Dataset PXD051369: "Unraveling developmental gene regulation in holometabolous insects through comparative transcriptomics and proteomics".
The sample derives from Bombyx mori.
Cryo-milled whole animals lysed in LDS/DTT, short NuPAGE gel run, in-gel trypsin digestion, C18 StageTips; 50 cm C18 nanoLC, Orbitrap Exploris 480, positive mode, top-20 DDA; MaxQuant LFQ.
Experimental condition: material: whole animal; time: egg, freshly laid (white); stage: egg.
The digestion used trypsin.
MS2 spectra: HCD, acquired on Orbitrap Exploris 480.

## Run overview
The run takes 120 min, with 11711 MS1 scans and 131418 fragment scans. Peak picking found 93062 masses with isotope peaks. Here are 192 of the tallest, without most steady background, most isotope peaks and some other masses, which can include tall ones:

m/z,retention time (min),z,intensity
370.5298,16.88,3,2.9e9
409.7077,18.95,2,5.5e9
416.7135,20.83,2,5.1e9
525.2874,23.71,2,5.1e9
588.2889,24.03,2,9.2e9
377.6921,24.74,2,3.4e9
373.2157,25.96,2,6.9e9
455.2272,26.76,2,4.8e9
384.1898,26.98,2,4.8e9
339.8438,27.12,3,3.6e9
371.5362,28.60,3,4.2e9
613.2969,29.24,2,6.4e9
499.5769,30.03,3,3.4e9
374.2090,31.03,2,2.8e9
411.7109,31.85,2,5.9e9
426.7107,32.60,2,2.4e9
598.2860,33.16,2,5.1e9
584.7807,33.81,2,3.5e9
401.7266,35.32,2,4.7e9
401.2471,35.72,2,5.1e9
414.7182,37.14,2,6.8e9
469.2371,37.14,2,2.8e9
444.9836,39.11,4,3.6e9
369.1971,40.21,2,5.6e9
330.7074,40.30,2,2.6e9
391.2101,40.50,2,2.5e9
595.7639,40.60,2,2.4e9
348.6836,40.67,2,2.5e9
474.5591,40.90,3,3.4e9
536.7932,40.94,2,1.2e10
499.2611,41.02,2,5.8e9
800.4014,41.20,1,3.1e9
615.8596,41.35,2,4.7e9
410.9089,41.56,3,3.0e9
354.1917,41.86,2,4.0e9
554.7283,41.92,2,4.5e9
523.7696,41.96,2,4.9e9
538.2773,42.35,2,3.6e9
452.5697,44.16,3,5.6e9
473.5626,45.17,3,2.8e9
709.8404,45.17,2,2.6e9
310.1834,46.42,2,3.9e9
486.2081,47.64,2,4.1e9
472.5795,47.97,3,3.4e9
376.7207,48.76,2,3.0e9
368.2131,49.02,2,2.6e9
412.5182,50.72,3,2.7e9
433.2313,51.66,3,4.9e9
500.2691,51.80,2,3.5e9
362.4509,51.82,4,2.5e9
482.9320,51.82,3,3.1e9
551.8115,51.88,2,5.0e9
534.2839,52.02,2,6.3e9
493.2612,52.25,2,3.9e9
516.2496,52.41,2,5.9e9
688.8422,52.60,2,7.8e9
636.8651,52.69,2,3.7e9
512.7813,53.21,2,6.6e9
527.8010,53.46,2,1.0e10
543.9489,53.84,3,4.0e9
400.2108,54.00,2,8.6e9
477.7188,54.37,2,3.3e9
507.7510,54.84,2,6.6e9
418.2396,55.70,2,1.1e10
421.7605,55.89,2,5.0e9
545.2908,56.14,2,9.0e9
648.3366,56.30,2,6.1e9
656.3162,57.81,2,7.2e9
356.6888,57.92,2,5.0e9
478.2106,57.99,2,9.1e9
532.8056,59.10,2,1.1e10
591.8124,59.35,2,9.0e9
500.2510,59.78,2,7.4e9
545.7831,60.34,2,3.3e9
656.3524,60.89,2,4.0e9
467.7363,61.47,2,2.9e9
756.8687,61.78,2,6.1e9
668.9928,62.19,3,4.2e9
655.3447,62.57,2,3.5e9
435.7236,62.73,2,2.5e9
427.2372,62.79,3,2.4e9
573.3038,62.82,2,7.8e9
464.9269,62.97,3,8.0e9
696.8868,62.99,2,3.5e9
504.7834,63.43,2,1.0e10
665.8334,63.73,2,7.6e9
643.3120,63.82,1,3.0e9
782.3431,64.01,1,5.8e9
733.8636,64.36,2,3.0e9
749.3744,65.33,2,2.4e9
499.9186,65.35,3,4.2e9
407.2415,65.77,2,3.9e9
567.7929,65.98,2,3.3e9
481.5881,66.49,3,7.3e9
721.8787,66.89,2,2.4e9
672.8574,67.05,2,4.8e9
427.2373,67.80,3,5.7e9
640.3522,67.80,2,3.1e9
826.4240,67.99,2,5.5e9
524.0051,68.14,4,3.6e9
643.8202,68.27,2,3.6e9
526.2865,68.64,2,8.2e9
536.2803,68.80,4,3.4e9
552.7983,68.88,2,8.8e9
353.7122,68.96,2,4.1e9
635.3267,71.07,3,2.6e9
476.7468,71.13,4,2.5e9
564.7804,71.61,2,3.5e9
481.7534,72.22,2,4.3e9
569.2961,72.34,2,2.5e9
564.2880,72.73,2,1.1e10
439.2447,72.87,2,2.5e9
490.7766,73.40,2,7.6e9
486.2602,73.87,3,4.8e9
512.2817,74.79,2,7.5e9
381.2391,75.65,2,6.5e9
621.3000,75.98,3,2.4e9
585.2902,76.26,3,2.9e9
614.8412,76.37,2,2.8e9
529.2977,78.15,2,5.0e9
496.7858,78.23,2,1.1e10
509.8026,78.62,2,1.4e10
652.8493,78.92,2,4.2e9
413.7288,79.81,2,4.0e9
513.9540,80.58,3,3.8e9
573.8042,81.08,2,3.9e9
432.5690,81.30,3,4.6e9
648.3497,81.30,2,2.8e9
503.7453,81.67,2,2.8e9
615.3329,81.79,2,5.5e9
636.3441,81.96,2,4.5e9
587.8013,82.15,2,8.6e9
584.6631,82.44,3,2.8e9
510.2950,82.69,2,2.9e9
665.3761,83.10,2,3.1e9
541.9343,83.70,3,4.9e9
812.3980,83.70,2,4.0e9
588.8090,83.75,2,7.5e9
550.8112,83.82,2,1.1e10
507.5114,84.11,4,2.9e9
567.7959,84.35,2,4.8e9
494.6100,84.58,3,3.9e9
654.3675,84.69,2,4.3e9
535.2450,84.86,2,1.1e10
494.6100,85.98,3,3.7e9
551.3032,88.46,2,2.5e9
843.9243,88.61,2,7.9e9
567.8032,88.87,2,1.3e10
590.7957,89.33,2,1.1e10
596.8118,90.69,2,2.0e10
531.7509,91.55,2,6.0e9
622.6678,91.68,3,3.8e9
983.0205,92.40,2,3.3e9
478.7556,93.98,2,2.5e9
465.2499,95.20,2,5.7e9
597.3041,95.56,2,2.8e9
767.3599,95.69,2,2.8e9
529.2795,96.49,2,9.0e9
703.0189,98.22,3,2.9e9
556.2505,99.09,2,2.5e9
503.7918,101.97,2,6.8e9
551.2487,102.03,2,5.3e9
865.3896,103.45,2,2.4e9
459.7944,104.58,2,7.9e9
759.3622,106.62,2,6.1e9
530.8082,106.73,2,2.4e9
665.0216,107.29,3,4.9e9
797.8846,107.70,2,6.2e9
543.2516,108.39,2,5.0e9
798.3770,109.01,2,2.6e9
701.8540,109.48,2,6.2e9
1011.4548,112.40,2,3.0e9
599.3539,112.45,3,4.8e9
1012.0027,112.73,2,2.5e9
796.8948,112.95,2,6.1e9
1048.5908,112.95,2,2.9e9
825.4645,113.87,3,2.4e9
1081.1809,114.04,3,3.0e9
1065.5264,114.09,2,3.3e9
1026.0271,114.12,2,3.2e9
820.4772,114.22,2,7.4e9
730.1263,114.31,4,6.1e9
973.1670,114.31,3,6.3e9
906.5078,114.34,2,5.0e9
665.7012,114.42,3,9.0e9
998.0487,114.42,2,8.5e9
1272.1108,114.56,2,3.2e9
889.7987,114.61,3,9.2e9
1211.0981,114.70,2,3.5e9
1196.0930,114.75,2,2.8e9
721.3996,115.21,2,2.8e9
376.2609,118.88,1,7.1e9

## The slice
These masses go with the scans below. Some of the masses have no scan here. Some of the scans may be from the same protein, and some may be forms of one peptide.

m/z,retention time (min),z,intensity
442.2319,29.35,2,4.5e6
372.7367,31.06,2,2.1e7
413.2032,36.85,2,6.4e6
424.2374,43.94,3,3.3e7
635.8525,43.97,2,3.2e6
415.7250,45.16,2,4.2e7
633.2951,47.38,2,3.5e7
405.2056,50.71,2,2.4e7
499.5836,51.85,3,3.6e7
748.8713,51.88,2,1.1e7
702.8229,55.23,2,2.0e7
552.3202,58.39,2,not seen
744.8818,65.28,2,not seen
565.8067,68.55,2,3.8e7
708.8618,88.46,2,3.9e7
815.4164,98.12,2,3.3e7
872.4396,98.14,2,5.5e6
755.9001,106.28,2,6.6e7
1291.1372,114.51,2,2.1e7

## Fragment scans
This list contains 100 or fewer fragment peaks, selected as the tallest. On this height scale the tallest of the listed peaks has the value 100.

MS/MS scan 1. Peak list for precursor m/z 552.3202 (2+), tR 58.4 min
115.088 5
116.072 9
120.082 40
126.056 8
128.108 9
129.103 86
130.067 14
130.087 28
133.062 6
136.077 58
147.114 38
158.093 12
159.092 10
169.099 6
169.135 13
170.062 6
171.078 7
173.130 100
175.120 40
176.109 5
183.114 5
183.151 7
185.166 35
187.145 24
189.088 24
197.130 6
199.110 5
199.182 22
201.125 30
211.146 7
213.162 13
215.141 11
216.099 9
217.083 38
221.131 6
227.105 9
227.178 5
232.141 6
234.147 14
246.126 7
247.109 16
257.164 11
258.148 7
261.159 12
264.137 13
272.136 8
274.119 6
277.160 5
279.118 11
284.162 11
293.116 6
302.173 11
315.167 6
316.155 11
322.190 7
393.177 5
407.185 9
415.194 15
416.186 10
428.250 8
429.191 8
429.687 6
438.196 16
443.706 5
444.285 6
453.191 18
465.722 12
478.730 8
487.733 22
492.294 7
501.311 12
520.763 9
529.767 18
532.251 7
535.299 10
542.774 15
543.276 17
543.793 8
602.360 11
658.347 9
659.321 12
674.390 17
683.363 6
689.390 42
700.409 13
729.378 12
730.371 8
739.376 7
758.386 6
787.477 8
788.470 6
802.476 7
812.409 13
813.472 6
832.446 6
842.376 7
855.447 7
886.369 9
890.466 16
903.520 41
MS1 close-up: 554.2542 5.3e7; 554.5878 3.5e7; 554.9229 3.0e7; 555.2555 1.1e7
Interpretation: TVTISTGPISK (prob. 99%)
Source protein: a variant or close relative of Uncharacterized protein (101737755, A0A8R2R4A9)
Peak annotations: y1 (147.114) | y2 (234.147) | y4 (444.285) | y5 (501.311) | y6 (602.360) | y7 (689.390) | y8 (802.476) | y9 (903.520) | b2 (201.125) | b3 (302.173) | y1-H2O (129.103) | y1-NH3 (130.087) | b2-H2O (183.114) | b3-H2O (284.162) | a2 (173.130)

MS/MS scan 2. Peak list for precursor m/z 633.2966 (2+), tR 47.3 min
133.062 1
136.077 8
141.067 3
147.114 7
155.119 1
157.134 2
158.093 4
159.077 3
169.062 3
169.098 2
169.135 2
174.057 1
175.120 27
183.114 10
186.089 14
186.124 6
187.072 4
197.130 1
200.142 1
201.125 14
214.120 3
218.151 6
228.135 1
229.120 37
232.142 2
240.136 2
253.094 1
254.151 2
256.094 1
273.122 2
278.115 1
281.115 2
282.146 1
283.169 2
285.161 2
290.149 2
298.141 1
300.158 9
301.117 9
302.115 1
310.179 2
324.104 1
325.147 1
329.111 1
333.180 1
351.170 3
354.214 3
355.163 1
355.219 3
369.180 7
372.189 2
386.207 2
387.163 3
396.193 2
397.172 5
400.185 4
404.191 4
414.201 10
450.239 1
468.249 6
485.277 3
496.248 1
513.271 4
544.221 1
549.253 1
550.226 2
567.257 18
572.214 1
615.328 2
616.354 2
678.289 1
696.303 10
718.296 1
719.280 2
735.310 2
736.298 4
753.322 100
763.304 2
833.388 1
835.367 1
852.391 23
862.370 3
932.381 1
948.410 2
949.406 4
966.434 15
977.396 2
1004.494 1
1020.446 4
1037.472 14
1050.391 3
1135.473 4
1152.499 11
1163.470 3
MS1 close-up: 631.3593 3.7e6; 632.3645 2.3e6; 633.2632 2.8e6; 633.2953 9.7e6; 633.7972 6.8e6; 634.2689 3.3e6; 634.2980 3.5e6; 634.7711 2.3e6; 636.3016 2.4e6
Interpretation: LDANVGEYNDR (prob. 99%)
Source protein: a variant or close relative of Uncharacterized protein (101737755, A0A8R2R4A9)
Peak annotations: y1 (175.120) | y2 (290.149) | y3 (404.191) | y4 (567.257) | y5 (696.303) | y6 (753.322) | y7 (852.391) | y8 (966.434) | y9 (1037.472) | y10 (1152.499) | b2 (229.120) | b3 (300.158) | b4 (414.201) | b5 (513.271) | y1-NH3 (158.093) | y2-NH3 (273.122) | y3-NH3 (387.163) | y4-NH3 (550.226) | y5-H2O (678.289) | y6-H2O (735.310) | y6-NH3 (736.298) | y7-NH3 (835.367) | y8-NH3 (949.406) | y9-NH3 (1020.446) | y10-NH3 (1135.473) | b3-H2O (282.146) | b4-H2O (396.193) | b4-NH3 (397.172) | b5-NH3 (496.248) | a2 (201.125) | a4 (386.207) | a5 (485.277) | int DA-CO (159.077) | int AN (186.089) | int NV-CO (186.124) | int DA (187.072) | int NV (214.120) | int YN (278.115) | int DAN (301.117) | int DANV (400.185) | imm(Y) (136.077)

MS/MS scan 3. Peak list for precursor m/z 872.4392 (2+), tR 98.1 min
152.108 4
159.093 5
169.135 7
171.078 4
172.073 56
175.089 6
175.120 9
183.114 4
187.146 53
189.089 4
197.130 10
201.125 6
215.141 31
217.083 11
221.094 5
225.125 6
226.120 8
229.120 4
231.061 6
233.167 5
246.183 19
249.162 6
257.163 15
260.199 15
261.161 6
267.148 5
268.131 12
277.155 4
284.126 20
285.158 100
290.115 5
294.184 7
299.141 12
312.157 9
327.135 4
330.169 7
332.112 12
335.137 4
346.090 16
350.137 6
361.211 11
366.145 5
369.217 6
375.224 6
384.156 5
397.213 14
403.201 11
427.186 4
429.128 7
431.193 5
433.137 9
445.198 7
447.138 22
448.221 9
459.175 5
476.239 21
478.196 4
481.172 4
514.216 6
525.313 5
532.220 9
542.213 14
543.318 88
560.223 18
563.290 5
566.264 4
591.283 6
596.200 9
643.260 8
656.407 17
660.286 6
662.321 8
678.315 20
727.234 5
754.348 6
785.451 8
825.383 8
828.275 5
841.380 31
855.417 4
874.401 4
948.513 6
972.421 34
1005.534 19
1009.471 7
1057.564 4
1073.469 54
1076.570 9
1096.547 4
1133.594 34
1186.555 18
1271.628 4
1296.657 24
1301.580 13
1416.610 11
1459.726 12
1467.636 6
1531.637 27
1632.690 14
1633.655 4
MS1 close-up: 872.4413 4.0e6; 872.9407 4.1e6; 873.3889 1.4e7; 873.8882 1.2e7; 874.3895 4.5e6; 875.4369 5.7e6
Interpretation: NGLYYGAGYELPADLK (prob. 99%)
Source protein: a variant or close relative of Uncharacterized protein (101737755, A0A8R2R4A9)
Peak annotations: y2 (260.199) | y3 (375.224) | y5 (543.318) | y6 (656.407) | y7 (785.451) | y8 (948.513) | y9 (1005.534) | y10 (1076.570) | y11 (1133.594) | y12 (1296.657) | y13 (1459.726) | b2 (172.073) | b3 (285.158) | b4 (448.221) | y5-H2O (525.313) | b3-H2O (267.148) | b3-NH3 (268.131) | b4-NH3 (431.193) | a3 (257.163) | int PAD (284.126) | int GYE (350.137) | int YYG (384.156) | int LPAD (397.213)
Further peaks fit a co-eluting peptide: ITDDDLTM(+15.99)YWDDVK (2+, m/z 873.39): b2 (215.141) | y2 (246.183) | b3 (330.169) | y3 (361.211) | b4 (445.198) | y4 (476.239) | b5 (560.223) | y5 (662.321) | y6 (825.383) | y7 (972.421) | y8 (1073.469) | y9 (1186.555) | y10 (1301.580) | y11 (1416.610) | y12 (1531.637) | y13 (1632.690)

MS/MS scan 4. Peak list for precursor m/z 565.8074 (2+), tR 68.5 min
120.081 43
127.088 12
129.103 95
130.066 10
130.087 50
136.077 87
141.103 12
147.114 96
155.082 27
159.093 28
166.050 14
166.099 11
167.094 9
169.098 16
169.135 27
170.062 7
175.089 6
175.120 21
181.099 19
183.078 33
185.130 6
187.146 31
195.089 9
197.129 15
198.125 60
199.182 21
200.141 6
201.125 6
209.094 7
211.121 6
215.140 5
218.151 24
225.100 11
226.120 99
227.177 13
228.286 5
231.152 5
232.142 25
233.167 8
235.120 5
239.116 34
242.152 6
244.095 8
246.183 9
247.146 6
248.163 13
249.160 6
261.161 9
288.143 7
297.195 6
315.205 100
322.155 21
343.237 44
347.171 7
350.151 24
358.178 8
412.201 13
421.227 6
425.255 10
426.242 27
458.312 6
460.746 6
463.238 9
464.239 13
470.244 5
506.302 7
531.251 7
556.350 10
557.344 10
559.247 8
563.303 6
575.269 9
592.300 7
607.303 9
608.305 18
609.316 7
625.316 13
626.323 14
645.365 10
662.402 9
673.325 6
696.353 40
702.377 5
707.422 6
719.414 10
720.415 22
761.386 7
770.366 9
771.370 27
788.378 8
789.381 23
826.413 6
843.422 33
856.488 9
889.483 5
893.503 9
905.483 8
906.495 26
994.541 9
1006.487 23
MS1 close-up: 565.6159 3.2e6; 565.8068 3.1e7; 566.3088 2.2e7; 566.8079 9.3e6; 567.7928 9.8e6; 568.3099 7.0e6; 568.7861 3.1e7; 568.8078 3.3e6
Interpretation: HTWSLYPVK (prob. 98%)
Source protein: a variant or close relative of Uncharacterized protein (101737755, A0A8R2R4A9)
Peak annotations: y1 (147.114) | y2 (246.183) | y3 (343.237) | y4 (506.302) | b2 (239.116) | b5 (625.316) | b6 (788.378) | y1-H2O (129.103) | y1-NH3 (130.087) | b5-H2O (607.303) | b6-H2O (770.366) | a2 (211.121) | imm(Y) (136.077) | imm(W) (159.093)

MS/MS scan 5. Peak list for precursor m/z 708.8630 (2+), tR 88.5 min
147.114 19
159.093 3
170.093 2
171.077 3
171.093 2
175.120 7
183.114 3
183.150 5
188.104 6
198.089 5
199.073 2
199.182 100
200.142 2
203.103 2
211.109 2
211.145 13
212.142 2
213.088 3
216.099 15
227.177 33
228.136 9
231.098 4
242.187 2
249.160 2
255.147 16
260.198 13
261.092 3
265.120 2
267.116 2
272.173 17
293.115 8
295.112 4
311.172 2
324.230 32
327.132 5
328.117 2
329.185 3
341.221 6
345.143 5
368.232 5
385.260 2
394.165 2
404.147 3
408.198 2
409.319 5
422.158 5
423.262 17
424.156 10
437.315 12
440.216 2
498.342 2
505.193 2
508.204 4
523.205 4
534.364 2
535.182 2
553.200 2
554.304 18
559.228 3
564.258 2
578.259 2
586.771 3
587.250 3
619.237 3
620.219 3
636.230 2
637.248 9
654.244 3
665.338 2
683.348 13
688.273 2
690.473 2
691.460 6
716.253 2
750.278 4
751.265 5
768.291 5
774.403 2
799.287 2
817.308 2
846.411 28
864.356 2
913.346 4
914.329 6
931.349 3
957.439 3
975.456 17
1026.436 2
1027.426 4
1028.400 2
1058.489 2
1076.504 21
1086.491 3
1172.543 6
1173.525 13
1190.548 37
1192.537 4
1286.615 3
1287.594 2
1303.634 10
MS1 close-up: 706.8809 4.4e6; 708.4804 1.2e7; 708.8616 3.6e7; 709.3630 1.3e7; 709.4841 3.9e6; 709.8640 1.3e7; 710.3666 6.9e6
Interpretation: ILNTEYEMYLK (prob. 99%)
Source protein: a variant or close relative of Uncharacterized protein (101737755, A0A8R2R4A9)
Peak annotations: y1 (147.114) | y2 (260.198) | y3 (423.262) | y4 (554.304) | y5 (683.348) | y6 (846.411) | y7 (975.456) | y8 (1076.504) | y9 (1190.548) | y10 (1303.634) | b2 (227.177) | b3 (341.221) | y2-H2O (242.187) | y5-H2O (665.338) | y7-H2O (957.439) | y8-H2O (1058.489) | y9-H2O (1172.543) | y9-NH3 (1173.525) | y9-H2O²⁺ (586.771) | y10-NH3 (1286.615) | a2 (199.182) | int NT-CO (188.104) | int NT-H2O (198.089) | int LN-CO (200.142) | int TE-CO (203.103) | int TE-H2O (213.088) | int NT (216.099) | int LN (228.136) | int TE (231.098) | int EM (261.092) | int EY-CO (265.120) | int MY-CO (267.116) | int EY (293.115) | int MY (295.112) | int LNT-H2O (311.172) | int NTE-H2O (327.132) | int LNT (329.185) | int NTE (345.143) | int TEY (394.165) | int EYE-H2O (404.147) | int MYL (408.198) | int EYE (422.158) | int YEM (424.156) | int NTEY (508.204) | int TEYE (523.205) | int EYEM (553.200)

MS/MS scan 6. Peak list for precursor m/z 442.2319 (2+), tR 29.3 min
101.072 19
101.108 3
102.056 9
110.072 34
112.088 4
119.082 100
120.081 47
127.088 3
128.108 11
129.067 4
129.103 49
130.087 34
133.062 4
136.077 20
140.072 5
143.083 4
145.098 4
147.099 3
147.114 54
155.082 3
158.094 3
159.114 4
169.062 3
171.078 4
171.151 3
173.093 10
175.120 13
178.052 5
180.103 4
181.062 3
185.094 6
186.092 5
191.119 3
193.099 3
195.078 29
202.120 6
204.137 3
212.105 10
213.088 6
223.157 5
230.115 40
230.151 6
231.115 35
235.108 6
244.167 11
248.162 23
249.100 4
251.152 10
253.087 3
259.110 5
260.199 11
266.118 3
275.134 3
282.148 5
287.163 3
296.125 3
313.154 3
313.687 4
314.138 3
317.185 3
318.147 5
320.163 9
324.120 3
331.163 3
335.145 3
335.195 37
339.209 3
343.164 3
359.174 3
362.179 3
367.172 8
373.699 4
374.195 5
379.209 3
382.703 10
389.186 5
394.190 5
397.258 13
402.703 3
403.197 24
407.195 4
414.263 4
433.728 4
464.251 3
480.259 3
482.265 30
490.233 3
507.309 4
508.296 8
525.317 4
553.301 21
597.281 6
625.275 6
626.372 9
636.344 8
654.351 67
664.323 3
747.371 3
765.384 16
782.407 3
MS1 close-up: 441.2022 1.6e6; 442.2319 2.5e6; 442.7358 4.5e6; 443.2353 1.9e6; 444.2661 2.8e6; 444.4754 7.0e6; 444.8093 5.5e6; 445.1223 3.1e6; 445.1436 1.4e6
Interpretation: TQTAFSTK (prob. 99%)
Source protein: a variant or close relative of Uncharacterized protein (101737755, A0A8R2R4A9)
Peak annotations: y1 (147.114) | y2 (248.162) | y3 (335.195) | y4 (482.265) | y5 (553.301) | y6 (654.351) | y7 (782.407) | b2 (230.115) | b3 (331.163) | y1-H2O (129.103) | y1-NH3 (130.087) | y2-H2O (230.151) | y3-H2O (317.185) | y4-H2O (464.251) | y6-H2O (636.344) | y7-NH3 (765.384) | y7-H2O²⁺ (382.703) | b2-H2O (212.105) | b2-NH3 (213.088) | b3-H2O (313.154) | b3-NH3 (314.138) | a2 (202.120) | int TAF (320.163) | int TAFS (407.195) | imm(Q) (101.072) | imm(K) (101.108) | imm(F) (120.081)

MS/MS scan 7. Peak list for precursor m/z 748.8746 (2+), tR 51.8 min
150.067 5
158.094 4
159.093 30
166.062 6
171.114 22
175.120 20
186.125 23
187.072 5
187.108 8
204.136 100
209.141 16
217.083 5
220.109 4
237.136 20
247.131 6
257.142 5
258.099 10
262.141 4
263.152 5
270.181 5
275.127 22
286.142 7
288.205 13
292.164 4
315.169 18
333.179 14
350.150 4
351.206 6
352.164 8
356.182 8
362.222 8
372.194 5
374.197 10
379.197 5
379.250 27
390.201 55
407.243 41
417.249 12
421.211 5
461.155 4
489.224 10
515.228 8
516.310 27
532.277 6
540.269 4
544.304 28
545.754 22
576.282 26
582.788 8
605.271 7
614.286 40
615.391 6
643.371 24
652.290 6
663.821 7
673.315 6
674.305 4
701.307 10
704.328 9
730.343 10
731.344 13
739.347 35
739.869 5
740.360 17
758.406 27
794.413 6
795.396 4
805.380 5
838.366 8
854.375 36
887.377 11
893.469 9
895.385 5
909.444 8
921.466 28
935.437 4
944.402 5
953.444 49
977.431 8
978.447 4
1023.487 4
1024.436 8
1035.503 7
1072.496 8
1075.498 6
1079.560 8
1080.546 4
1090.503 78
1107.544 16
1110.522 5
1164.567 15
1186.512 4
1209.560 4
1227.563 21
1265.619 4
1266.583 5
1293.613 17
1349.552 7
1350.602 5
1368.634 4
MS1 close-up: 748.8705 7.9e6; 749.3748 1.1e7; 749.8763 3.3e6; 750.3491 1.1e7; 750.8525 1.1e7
Interpretation: GLVHHVDYWGEGK (prob. 99%)
Source protein: a variant or close relative of Uncharacterized protein (101737755, A0A8R2R4A9)
Peak annotations: y2 (204.136) | y3 (333.179) | y4 (390.201) | y5 (576.282) | y6 (739.347) | y7 (854.375) | y8 (953.444) | y9 (1090.503) | y9²⁺ (545.754) | y10 (1227.563) | y10²⁺ (614.286) | y11²⁺ (663.821) | b2 (171.114) | b3 (270.181) | b4 (407.243) | b5 (544.304) | b6 (643.371) | b7 (758.406) | b8 (921.466) | b9 (1107.544) | b10 (1164.567) | b10²⁺ (582.788) | b11 (1293.613) | y2-H2O (186.125) | y2-NH3 (187.108) | y3-H2O (315.169) | y4-H2O (372.194) | y8-H2O (935.437) | y9-H2O (1072.496) | y10-H2O (1209.560) | a4 (379.250) | a5 (516.310) | a8 (893.469) | a11 (1265.619) | precursor-H2O²⁺ (739.869) | precursor-NH3²⁺ (740.360) | int GE (187.072) | int VH-CO (209.141) | int VH (237.136) | int HH-CO (247.131) | int HH (275.127) | int YW (350.150) | int HVD (352.164) | int VHH (374.197) | int HHVD (489.224) | int HVDY (515.228) | imm(W) (159.093)

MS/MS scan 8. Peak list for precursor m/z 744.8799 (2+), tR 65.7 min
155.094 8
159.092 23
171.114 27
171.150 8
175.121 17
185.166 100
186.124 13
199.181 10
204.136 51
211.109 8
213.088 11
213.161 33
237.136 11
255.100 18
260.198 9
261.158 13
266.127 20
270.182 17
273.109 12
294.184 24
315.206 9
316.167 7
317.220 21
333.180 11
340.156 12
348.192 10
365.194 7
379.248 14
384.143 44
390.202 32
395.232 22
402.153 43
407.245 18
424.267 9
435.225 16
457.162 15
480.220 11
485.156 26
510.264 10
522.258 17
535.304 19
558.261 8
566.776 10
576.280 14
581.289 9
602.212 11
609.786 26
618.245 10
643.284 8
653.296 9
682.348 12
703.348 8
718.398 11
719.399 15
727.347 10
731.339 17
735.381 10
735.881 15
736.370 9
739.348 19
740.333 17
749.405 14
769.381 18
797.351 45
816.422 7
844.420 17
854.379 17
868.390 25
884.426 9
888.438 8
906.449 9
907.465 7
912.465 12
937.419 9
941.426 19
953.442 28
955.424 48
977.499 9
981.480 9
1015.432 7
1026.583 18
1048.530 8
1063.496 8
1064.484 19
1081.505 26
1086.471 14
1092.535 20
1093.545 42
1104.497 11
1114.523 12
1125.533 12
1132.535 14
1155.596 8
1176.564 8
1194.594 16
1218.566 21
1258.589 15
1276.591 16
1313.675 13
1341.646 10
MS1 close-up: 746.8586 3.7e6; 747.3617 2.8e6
Interpretation: GLVHQVDYWGEGK picked at isotope +1 (prob. 90%)
Source protein: a variant or close relative of Uncharacterized protein (101737755, A0A8R2R4A9)
Peak annotations: y2 (204.136) | y3 (333.180) | y4 (390.202) | y5 (576.280) | y6 (739.348) | y7 (854.379) | y8 (953.442) | y9 (1081.505) | y10 (1218.566) | y10²⁺ (609.786) | b2 (171.114) | b3 (270.182) | b4 (407.245) | b5 (535.304) | b7 (749.405) | b8 (912.465) | b12 (1341.646) | y2-H2O (186.124) | y9-H2O (1063.496) | y9-NH3 (1064.484) | a4 (379.248) | int VHQ (365.194) | imm(W) (159.092)

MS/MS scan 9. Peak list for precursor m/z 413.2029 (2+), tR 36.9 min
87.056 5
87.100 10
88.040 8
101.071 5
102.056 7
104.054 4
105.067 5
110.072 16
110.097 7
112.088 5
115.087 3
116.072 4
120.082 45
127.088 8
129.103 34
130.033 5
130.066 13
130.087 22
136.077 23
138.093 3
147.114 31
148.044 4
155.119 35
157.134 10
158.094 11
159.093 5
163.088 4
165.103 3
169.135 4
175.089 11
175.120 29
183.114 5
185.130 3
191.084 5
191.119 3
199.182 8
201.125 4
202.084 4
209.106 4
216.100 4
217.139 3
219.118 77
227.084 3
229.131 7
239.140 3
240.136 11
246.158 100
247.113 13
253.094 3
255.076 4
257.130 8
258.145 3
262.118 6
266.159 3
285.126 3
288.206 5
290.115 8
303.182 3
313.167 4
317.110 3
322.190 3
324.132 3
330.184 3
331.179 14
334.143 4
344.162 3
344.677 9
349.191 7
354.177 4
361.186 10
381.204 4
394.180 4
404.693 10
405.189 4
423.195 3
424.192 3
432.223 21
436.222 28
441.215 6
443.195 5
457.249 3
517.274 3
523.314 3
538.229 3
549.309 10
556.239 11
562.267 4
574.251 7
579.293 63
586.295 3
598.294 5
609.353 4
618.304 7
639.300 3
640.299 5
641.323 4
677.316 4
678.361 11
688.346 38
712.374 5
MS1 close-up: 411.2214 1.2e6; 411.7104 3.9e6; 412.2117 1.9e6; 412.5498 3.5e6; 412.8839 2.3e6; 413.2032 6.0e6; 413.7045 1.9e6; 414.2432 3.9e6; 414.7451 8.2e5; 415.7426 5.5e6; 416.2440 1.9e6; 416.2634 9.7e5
Interpretation: M(+15.99)VFADAR (prob. 99%)
Source protein: a variant or close relative of Uncharacterized protein (101737755, A0A8R2R4A9)
Peak annotations: y1 (175.120) | y2 (246.158) | y3 (361.186) | y4 (432.223) | y5 (579.293) | y6 (678.361) | b2 (247.113) | b3 (394.180) | y1-NH3 (158.094) | y2-NH3 (229.131) | y3-NH3 (344.162) | y5-NH3 (562.267) | b2-CH4SO (183.114) | b3-CH4SO (330.184) | a2 (219.118) | precursor-CH4SO²⁺ (381.204) | precursor-NH3²⁺ (404.693) | int FAD (334.143) | imm(D) (88.040) | imm(M) (104.054) | imm(R-NH3) (112.088) | imm(F) (120.082)

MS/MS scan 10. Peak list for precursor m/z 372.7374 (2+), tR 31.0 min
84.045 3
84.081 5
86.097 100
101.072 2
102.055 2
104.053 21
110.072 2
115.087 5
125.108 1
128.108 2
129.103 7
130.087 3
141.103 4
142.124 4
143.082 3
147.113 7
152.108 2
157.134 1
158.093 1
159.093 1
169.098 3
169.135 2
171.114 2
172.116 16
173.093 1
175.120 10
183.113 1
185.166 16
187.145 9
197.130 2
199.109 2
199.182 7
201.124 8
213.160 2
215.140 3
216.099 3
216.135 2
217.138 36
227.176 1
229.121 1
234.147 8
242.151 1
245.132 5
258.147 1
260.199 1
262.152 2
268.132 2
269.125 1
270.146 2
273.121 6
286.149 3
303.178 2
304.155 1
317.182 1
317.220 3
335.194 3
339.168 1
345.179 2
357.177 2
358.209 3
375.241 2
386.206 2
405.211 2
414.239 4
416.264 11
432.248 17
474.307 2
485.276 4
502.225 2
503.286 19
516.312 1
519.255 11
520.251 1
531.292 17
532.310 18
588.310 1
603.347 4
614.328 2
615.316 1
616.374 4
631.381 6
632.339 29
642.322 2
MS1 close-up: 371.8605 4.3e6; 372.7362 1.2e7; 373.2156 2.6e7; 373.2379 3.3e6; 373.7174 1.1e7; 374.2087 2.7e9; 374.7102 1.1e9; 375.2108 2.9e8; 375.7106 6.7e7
Interpretation: LVSQGIK (prob. 95%)
Source protein: a variant or close relative of Uncharacterized protein (101737755, A0A8R2R4A9)
Peak annotations: y1 (147.113) | y2 (260.199) | y3 (317.220) | y5 (532.310) | y6 (631.381) | b2 (213.160) | b5 (485.276) | y1-H2O (129.103) | y1-NH3 (130.087) | y5-NH3²⁺ (258.147) | a2 (185.166) | int SQG (273.121) | int SQGI (386.206) | imm(Q-NH3) (84.045) | imm(K-NH3) (84.081) | imm(L/I) (86.097) | imm(Q) (101.072)

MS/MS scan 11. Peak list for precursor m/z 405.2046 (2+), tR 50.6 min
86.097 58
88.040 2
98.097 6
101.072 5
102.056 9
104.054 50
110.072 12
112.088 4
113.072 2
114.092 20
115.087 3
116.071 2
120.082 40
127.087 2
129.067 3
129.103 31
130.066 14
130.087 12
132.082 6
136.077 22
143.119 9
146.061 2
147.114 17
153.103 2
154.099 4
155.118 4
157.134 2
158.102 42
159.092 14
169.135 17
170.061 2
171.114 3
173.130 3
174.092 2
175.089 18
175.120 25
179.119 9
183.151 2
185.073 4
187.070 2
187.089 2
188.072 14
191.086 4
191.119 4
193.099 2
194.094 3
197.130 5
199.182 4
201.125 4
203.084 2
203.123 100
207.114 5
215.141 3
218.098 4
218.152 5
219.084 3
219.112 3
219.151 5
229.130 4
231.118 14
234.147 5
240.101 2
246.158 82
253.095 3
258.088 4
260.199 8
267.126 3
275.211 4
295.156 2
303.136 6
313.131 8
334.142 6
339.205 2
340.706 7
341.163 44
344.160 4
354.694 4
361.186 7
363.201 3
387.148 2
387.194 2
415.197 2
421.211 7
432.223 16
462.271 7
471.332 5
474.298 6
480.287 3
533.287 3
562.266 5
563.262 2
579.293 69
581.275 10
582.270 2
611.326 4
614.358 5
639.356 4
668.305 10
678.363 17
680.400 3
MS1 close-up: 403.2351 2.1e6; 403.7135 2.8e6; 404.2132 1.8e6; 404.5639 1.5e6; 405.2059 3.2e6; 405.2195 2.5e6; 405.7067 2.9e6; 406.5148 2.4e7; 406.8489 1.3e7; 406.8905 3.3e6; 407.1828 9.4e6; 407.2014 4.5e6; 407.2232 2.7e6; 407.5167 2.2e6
Against scan 9, this peptide measures about 16.00 Da lighter. The peaks in common include scan 9's y1, y2, y3, y4, y5 and y6. Shifted by that mass: scan 9's b2 to 231.118.
Interpretation: MVFADAR (prob. 99%)
Source protein: a variant or close relative of Uncharacterized protein (101737755, A0A8R2R4A9)
Peak annotations: y1 (175.120) | y2 (246.158) | y3 (361.186) | y4 (432.223) | y5 (579.293) | y6 (678.363) | b2 (231.118) | y2-NH3 (229.130) | y3-NH3 (344.160) | y4-NH3 (415.197) | y5-NH3 (562.266) | a2 (203.123) | int FAD (334.142) | imm(D) (88.040) | imm(M) (104.054) | imm(R-NH3) (112.088) | imm(F) (120.082)

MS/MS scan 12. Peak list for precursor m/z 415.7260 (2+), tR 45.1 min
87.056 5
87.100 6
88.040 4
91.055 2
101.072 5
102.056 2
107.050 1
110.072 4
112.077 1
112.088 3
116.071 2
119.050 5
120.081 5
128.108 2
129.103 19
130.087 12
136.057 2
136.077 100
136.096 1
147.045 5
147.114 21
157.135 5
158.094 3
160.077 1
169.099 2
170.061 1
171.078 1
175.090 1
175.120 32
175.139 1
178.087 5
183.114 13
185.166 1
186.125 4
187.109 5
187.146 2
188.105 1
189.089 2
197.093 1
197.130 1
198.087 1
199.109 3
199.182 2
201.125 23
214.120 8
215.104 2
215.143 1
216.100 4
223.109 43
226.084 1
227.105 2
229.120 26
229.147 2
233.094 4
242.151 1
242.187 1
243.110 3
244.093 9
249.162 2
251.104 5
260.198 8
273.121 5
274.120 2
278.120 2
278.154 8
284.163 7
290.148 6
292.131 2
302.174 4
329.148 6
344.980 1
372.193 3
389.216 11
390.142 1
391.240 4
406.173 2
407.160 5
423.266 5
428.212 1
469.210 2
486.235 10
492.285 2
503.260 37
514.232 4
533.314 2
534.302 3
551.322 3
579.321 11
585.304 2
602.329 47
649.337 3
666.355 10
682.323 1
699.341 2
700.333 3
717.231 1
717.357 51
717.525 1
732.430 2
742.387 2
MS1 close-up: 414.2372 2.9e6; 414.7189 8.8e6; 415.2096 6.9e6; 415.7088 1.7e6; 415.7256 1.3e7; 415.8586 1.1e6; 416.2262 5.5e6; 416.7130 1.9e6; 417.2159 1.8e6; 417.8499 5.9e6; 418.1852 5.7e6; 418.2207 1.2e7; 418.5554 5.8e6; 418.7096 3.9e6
Interpretation: LDVNVDR (prob. 99%)
Source protein: a variant or close relative of Uncharacterized protein (101737755, A0A8R2R4A9)
Peak annotations: y1 (175.120) | y2 (290.148) | y3 (389.216) | y4 (503.260) | y5 (602.329) | y6 (717.357) | b2 (229.120) | y1-NH3 (158.094) | y2-NH3 (273.121) | y3-NH3 (372.193) | y4-NH3 (486.235) | y5-NH3 (585.304) | y6-H2O (699.341) | y6-NH3 (700.333) | a2 (201.125) | int DVN (329.148) | imm(N) (87.056) | imm(D) (88.040) | imm(R-NH3) (112.088)

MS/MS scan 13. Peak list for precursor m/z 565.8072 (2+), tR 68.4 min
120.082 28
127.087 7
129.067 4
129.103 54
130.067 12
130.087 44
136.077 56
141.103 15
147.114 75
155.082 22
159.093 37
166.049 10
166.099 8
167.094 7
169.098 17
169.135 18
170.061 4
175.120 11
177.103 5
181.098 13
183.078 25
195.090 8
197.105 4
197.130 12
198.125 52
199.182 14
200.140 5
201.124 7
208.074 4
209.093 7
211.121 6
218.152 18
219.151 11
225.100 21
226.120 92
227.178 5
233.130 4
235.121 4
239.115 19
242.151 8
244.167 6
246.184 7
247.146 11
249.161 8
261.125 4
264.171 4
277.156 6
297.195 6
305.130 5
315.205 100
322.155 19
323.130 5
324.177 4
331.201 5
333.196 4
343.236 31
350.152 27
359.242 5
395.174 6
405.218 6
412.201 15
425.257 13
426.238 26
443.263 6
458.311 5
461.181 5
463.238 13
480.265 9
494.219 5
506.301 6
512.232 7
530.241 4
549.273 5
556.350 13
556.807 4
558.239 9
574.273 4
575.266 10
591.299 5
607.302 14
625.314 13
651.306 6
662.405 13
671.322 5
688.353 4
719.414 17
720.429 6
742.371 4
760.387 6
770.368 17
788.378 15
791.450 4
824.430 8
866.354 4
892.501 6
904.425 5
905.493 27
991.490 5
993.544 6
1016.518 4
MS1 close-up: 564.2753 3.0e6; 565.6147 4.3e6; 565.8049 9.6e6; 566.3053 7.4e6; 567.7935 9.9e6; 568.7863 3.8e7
The same precursor as scan 4 and at about the same time. The peaks in common include scan 4's b2, b5, b6, y1, y2, y3 and y4.
Interpretation: HTWSLYPVK (prob. 99%)
Source protein: a variant or close relative of Uncharacterized protein (101737755, A0A8R2R4A9)
Peak annotations: y1 (147.114) | y2 (246.184) | y3 (343.236) | y4 (506.301) | y7 (892.501) | y8 (993.544) | b2 (239.115) | b4 (512.232) | b5 (625.314) | b6 (788.378) | y1-H2O (129.103) | y1-NH3 (130.087) | b4-H2O (494.219) | b5-H2O (607.302) | b6-H2O (770.368) | a2 (211.121) | a6 (760.387) | precursor-H2O²⁺ (556.807) | imm(Y) (136.077) | imm(W) (159.093)
Further peaks fit a co-eluting peptide: EPNEGFVLAR (2+, m/z 566.30): y1 (175.120) | y3 (359.242) | y4 (458.311) | y6 (662.405) | y7 (791.450) | y8 (905.493)

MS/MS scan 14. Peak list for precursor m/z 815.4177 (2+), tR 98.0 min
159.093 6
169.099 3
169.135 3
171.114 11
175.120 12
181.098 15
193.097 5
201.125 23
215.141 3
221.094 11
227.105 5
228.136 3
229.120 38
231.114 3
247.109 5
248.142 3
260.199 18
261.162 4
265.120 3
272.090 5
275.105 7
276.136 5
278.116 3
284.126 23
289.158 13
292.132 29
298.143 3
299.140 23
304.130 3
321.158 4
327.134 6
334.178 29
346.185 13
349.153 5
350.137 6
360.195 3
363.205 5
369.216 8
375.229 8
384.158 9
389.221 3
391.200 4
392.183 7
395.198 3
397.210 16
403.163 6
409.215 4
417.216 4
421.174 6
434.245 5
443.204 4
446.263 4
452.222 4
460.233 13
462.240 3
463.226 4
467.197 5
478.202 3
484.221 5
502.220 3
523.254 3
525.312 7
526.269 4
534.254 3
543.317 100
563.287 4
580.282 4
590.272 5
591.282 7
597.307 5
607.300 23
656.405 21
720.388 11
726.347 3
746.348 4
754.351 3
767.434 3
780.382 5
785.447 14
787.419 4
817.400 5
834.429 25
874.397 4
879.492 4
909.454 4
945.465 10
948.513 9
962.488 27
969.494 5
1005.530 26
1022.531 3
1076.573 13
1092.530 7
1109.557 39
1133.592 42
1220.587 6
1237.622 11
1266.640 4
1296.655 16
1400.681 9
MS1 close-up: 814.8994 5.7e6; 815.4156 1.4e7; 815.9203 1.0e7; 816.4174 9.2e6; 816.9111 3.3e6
Relative to scan 3, this peptide measures about 114.04 Da lighter. Recurring here: scan 3's y5, y6, y7, y8, y9, y10, y11 and y12. Shifted by that mass: scan 3's b3 to 171.114 (b2 here), b4 to 334.178 (b3 here).
Interpretation: GLYYGAGYELPADLK (prob. 99%)
Source protein: a variant or close relative of Uncharacterized protein (101737755, A0A8R2R4A9)
Peak annotations: y2 (260.199) | y3 (375.229) | y4 (446.263) | y5 (543.317) | y6 (656.405) | y7 (785.447) | y8 (948.513) | y9 (1005.530) | y10 (1076.573) | y11 (1133.592) | y12 (1296.655) | b2 (171.114) | b3 (334.178) | y5-H2O (525.312) | y7-H2O (767.434) | int PAD (284.126) | int YGA (292.132) | int YGAG (349.153) | int GYE (350.137) | int YYG (384.158) | int LPAD (397.210) | int AGYE (421.174)

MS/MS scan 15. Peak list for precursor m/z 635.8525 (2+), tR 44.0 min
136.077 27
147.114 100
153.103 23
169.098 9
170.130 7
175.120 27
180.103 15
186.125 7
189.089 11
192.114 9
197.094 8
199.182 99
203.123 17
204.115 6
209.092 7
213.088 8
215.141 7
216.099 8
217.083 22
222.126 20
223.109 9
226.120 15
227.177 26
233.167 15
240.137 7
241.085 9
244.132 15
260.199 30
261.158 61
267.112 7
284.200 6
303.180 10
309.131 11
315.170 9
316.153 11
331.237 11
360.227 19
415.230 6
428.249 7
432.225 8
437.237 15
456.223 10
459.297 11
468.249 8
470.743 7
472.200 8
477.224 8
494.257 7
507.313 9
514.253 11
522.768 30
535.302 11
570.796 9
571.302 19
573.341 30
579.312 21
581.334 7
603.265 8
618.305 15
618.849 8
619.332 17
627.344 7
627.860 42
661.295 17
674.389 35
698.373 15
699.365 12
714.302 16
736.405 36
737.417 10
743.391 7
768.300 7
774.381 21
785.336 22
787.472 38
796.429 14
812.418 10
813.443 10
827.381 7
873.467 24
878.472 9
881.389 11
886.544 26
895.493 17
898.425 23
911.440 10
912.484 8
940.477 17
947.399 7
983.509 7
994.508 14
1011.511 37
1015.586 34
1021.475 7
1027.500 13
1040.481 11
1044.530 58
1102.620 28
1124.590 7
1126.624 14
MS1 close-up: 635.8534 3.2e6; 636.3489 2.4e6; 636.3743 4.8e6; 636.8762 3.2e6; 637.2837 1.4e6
Interpretation: LIGNHYNQALK (prob. 99%)
Source protein: a variant or close relative of Uncharacterized protein (101737755, A0A8R2R4A9)
Peak annotations: y1 (147.114) | y2 (260.199) | y3 (331.237) | y4 (459.297) | y5 (573.341) | y6 (736.405) | y7 (873.467) | y7²⁺ (437.237) | y8²⁺ (494.257) | y9 (1044.530) | y9²⁺ (522.768) | y10²⁺ (579.312) | b2 (227.177) | b3 (284.200) | b5 (535.302) | b6 (698.373) | b7 (812.418) | b8 (940.477) | b8²⁺ (470.743) | b9 (1011.511) | b10 (1124.590) | y9-NH3 (1027.500) | y9-NH3²⁺ (514.253) | y10-NH3²⁺ (570.796) | a2 (199.182) | a8 (912.484) | a9 (983.509) | precursor-NH3²⁺ (627.344) | int GNH (309.131) | int GNHY (472.200) | imm(Y) (136.077)

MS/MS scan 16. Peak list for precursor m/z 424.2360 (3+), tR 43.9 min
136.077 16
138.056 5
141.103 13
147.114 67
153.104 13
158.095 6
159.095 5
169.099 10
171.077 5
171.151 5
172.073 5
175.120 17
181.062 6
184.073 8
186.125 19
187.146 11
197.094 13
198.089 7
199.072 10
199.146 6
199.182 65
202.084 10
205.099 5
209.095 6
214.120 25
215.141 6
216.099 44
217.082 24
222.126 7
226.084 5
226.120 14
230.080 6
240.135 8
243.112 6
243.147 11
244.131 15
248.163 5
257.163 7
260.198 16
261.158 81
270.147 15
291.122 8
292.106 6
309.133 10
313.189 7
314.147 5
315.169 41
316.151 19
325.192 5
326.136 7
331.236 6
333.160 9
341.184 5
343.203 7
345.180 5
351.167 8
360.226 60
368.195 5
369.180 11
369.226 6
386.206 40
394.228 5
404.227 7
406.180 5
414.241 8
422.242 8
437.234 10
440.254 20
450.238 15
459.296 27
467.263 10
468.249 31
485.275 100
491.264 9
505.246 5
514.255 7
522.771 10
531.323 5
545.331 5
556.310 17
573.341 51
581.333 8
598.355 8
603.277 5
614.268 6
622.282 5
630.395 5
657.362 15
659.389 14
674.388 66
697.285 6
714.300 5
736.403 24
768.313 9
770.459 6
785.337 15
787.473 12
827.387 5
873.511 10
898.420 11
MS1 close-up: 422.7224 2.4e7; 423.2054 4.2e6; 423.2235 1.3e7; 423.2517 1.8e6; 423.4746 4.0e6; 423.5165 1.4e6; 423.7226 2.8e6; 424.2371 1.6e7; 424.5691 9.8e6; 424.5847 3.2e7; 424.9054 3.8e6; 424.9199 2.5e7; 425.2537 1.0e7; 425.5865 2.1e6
Same neutral mass as scan 15, in a different charge state and at about the same time. Shared peaks include that scan's y1, y2, y3, y4, y5, y6, y7²⁺ and y9²⁺.
Interpretation: LIGNHYNQALK (prob. 99%)
Source protein: a variant or close relative of Uncharacterized protein (101737755, A0A8R2R4A9)
Peak annotations: y1 (147.114) | y2 (260.198) | y3 (331.236) | y4 (459.296) | y5 (573.341) | y6 (736.403) | y7²⁺ (437.234) | y9²⁺ (522.771) | y5-NH3 (556.310) | y9-NH3²⁺ (514.255) | a2 (199.182) | int GNH (309.133) | int QAL (313.189) | int NQA (314.147) | imm(Y) (136.077)

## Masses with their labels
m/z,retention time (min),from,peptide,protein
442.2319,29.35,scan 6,TQTAFSTK,a variant or close relative of Uncharacterized protein (A0A8R2R4A9)
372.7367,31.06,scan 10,LVSQGIK,a variant or close relative of Uncharacterized protein (A0A8R2R4A9)
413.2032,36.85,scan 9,M(+15.99)VFADAR,a variant or close relative of Uncharacterized protein (A0A8R2R4A9)
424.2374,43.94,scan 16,LIGNHYNQALK,a variant or close relative of Uncharacterized protein (A0A8R2R4A9)
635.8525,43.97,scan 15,LIGNHYNQALK,a variant or close relative of Uncharacterized protein (A0A8R2R4A9)
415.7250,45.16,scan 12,LDVNVDR,a variant or close relative of Uncharacterized protein (A0A8R2R4A9)
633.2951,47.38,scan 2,LDANVGEYNDR,a variant or close relative of Uncharacterized protein (A0A8R2R4A9)
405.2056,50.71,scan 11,MVFADAR,a variant or close relative of Uncharacterized protein (A0A8R2R4A9)
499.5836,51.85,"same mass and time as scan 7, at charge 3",GLVHHVDYWGEGK,a variant or close relative of Uncharacterized protein (A0A8R2R4A9)
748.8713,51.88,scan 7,GLVHHVDYWGEGK,a variant or close relative of Uncharacterized protein (A0A8R2R4A9)
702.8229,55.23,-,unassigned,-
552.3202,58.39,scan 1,TVTISTGPISK,a variant or close relative of Uncharacterized protein (A0A8R2R4A9)
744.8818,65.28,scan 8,GLVHQVDYWGEGK picked at isotope +1,a variant or close relative of Uncharacterized protein (A0A8R2R4A9)
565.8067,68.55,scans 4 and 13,HTWSLYPVK,a variant or close relative of Uncharacterized protein (A0A8R2R4A9)
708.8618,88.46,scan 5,ILNTEYEMYLK,a variant or close relative of Uncharacterized protein (A0A8R2R4A9)
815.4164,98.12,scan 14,GLYYGAGYELPADLK,a variant or close relative of Uncharacterized protein (A0A8R2R4A9)
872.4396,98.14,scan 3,NGLYYGAGYELPADLK,a variant or close relative of Uncharacterized protein (A0A8R2R4A9)
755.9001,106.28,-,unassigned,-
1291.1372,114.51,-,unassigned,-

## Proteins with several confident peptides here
- Scans 1, 2, 3, 4, 5, 6, 7, 8, 9, 10, 11, 12, 13, 14, 15 and 16: 13 peptides of Uncharacterized protein (101737755, A0A8R2R4A9) or of its close relatives.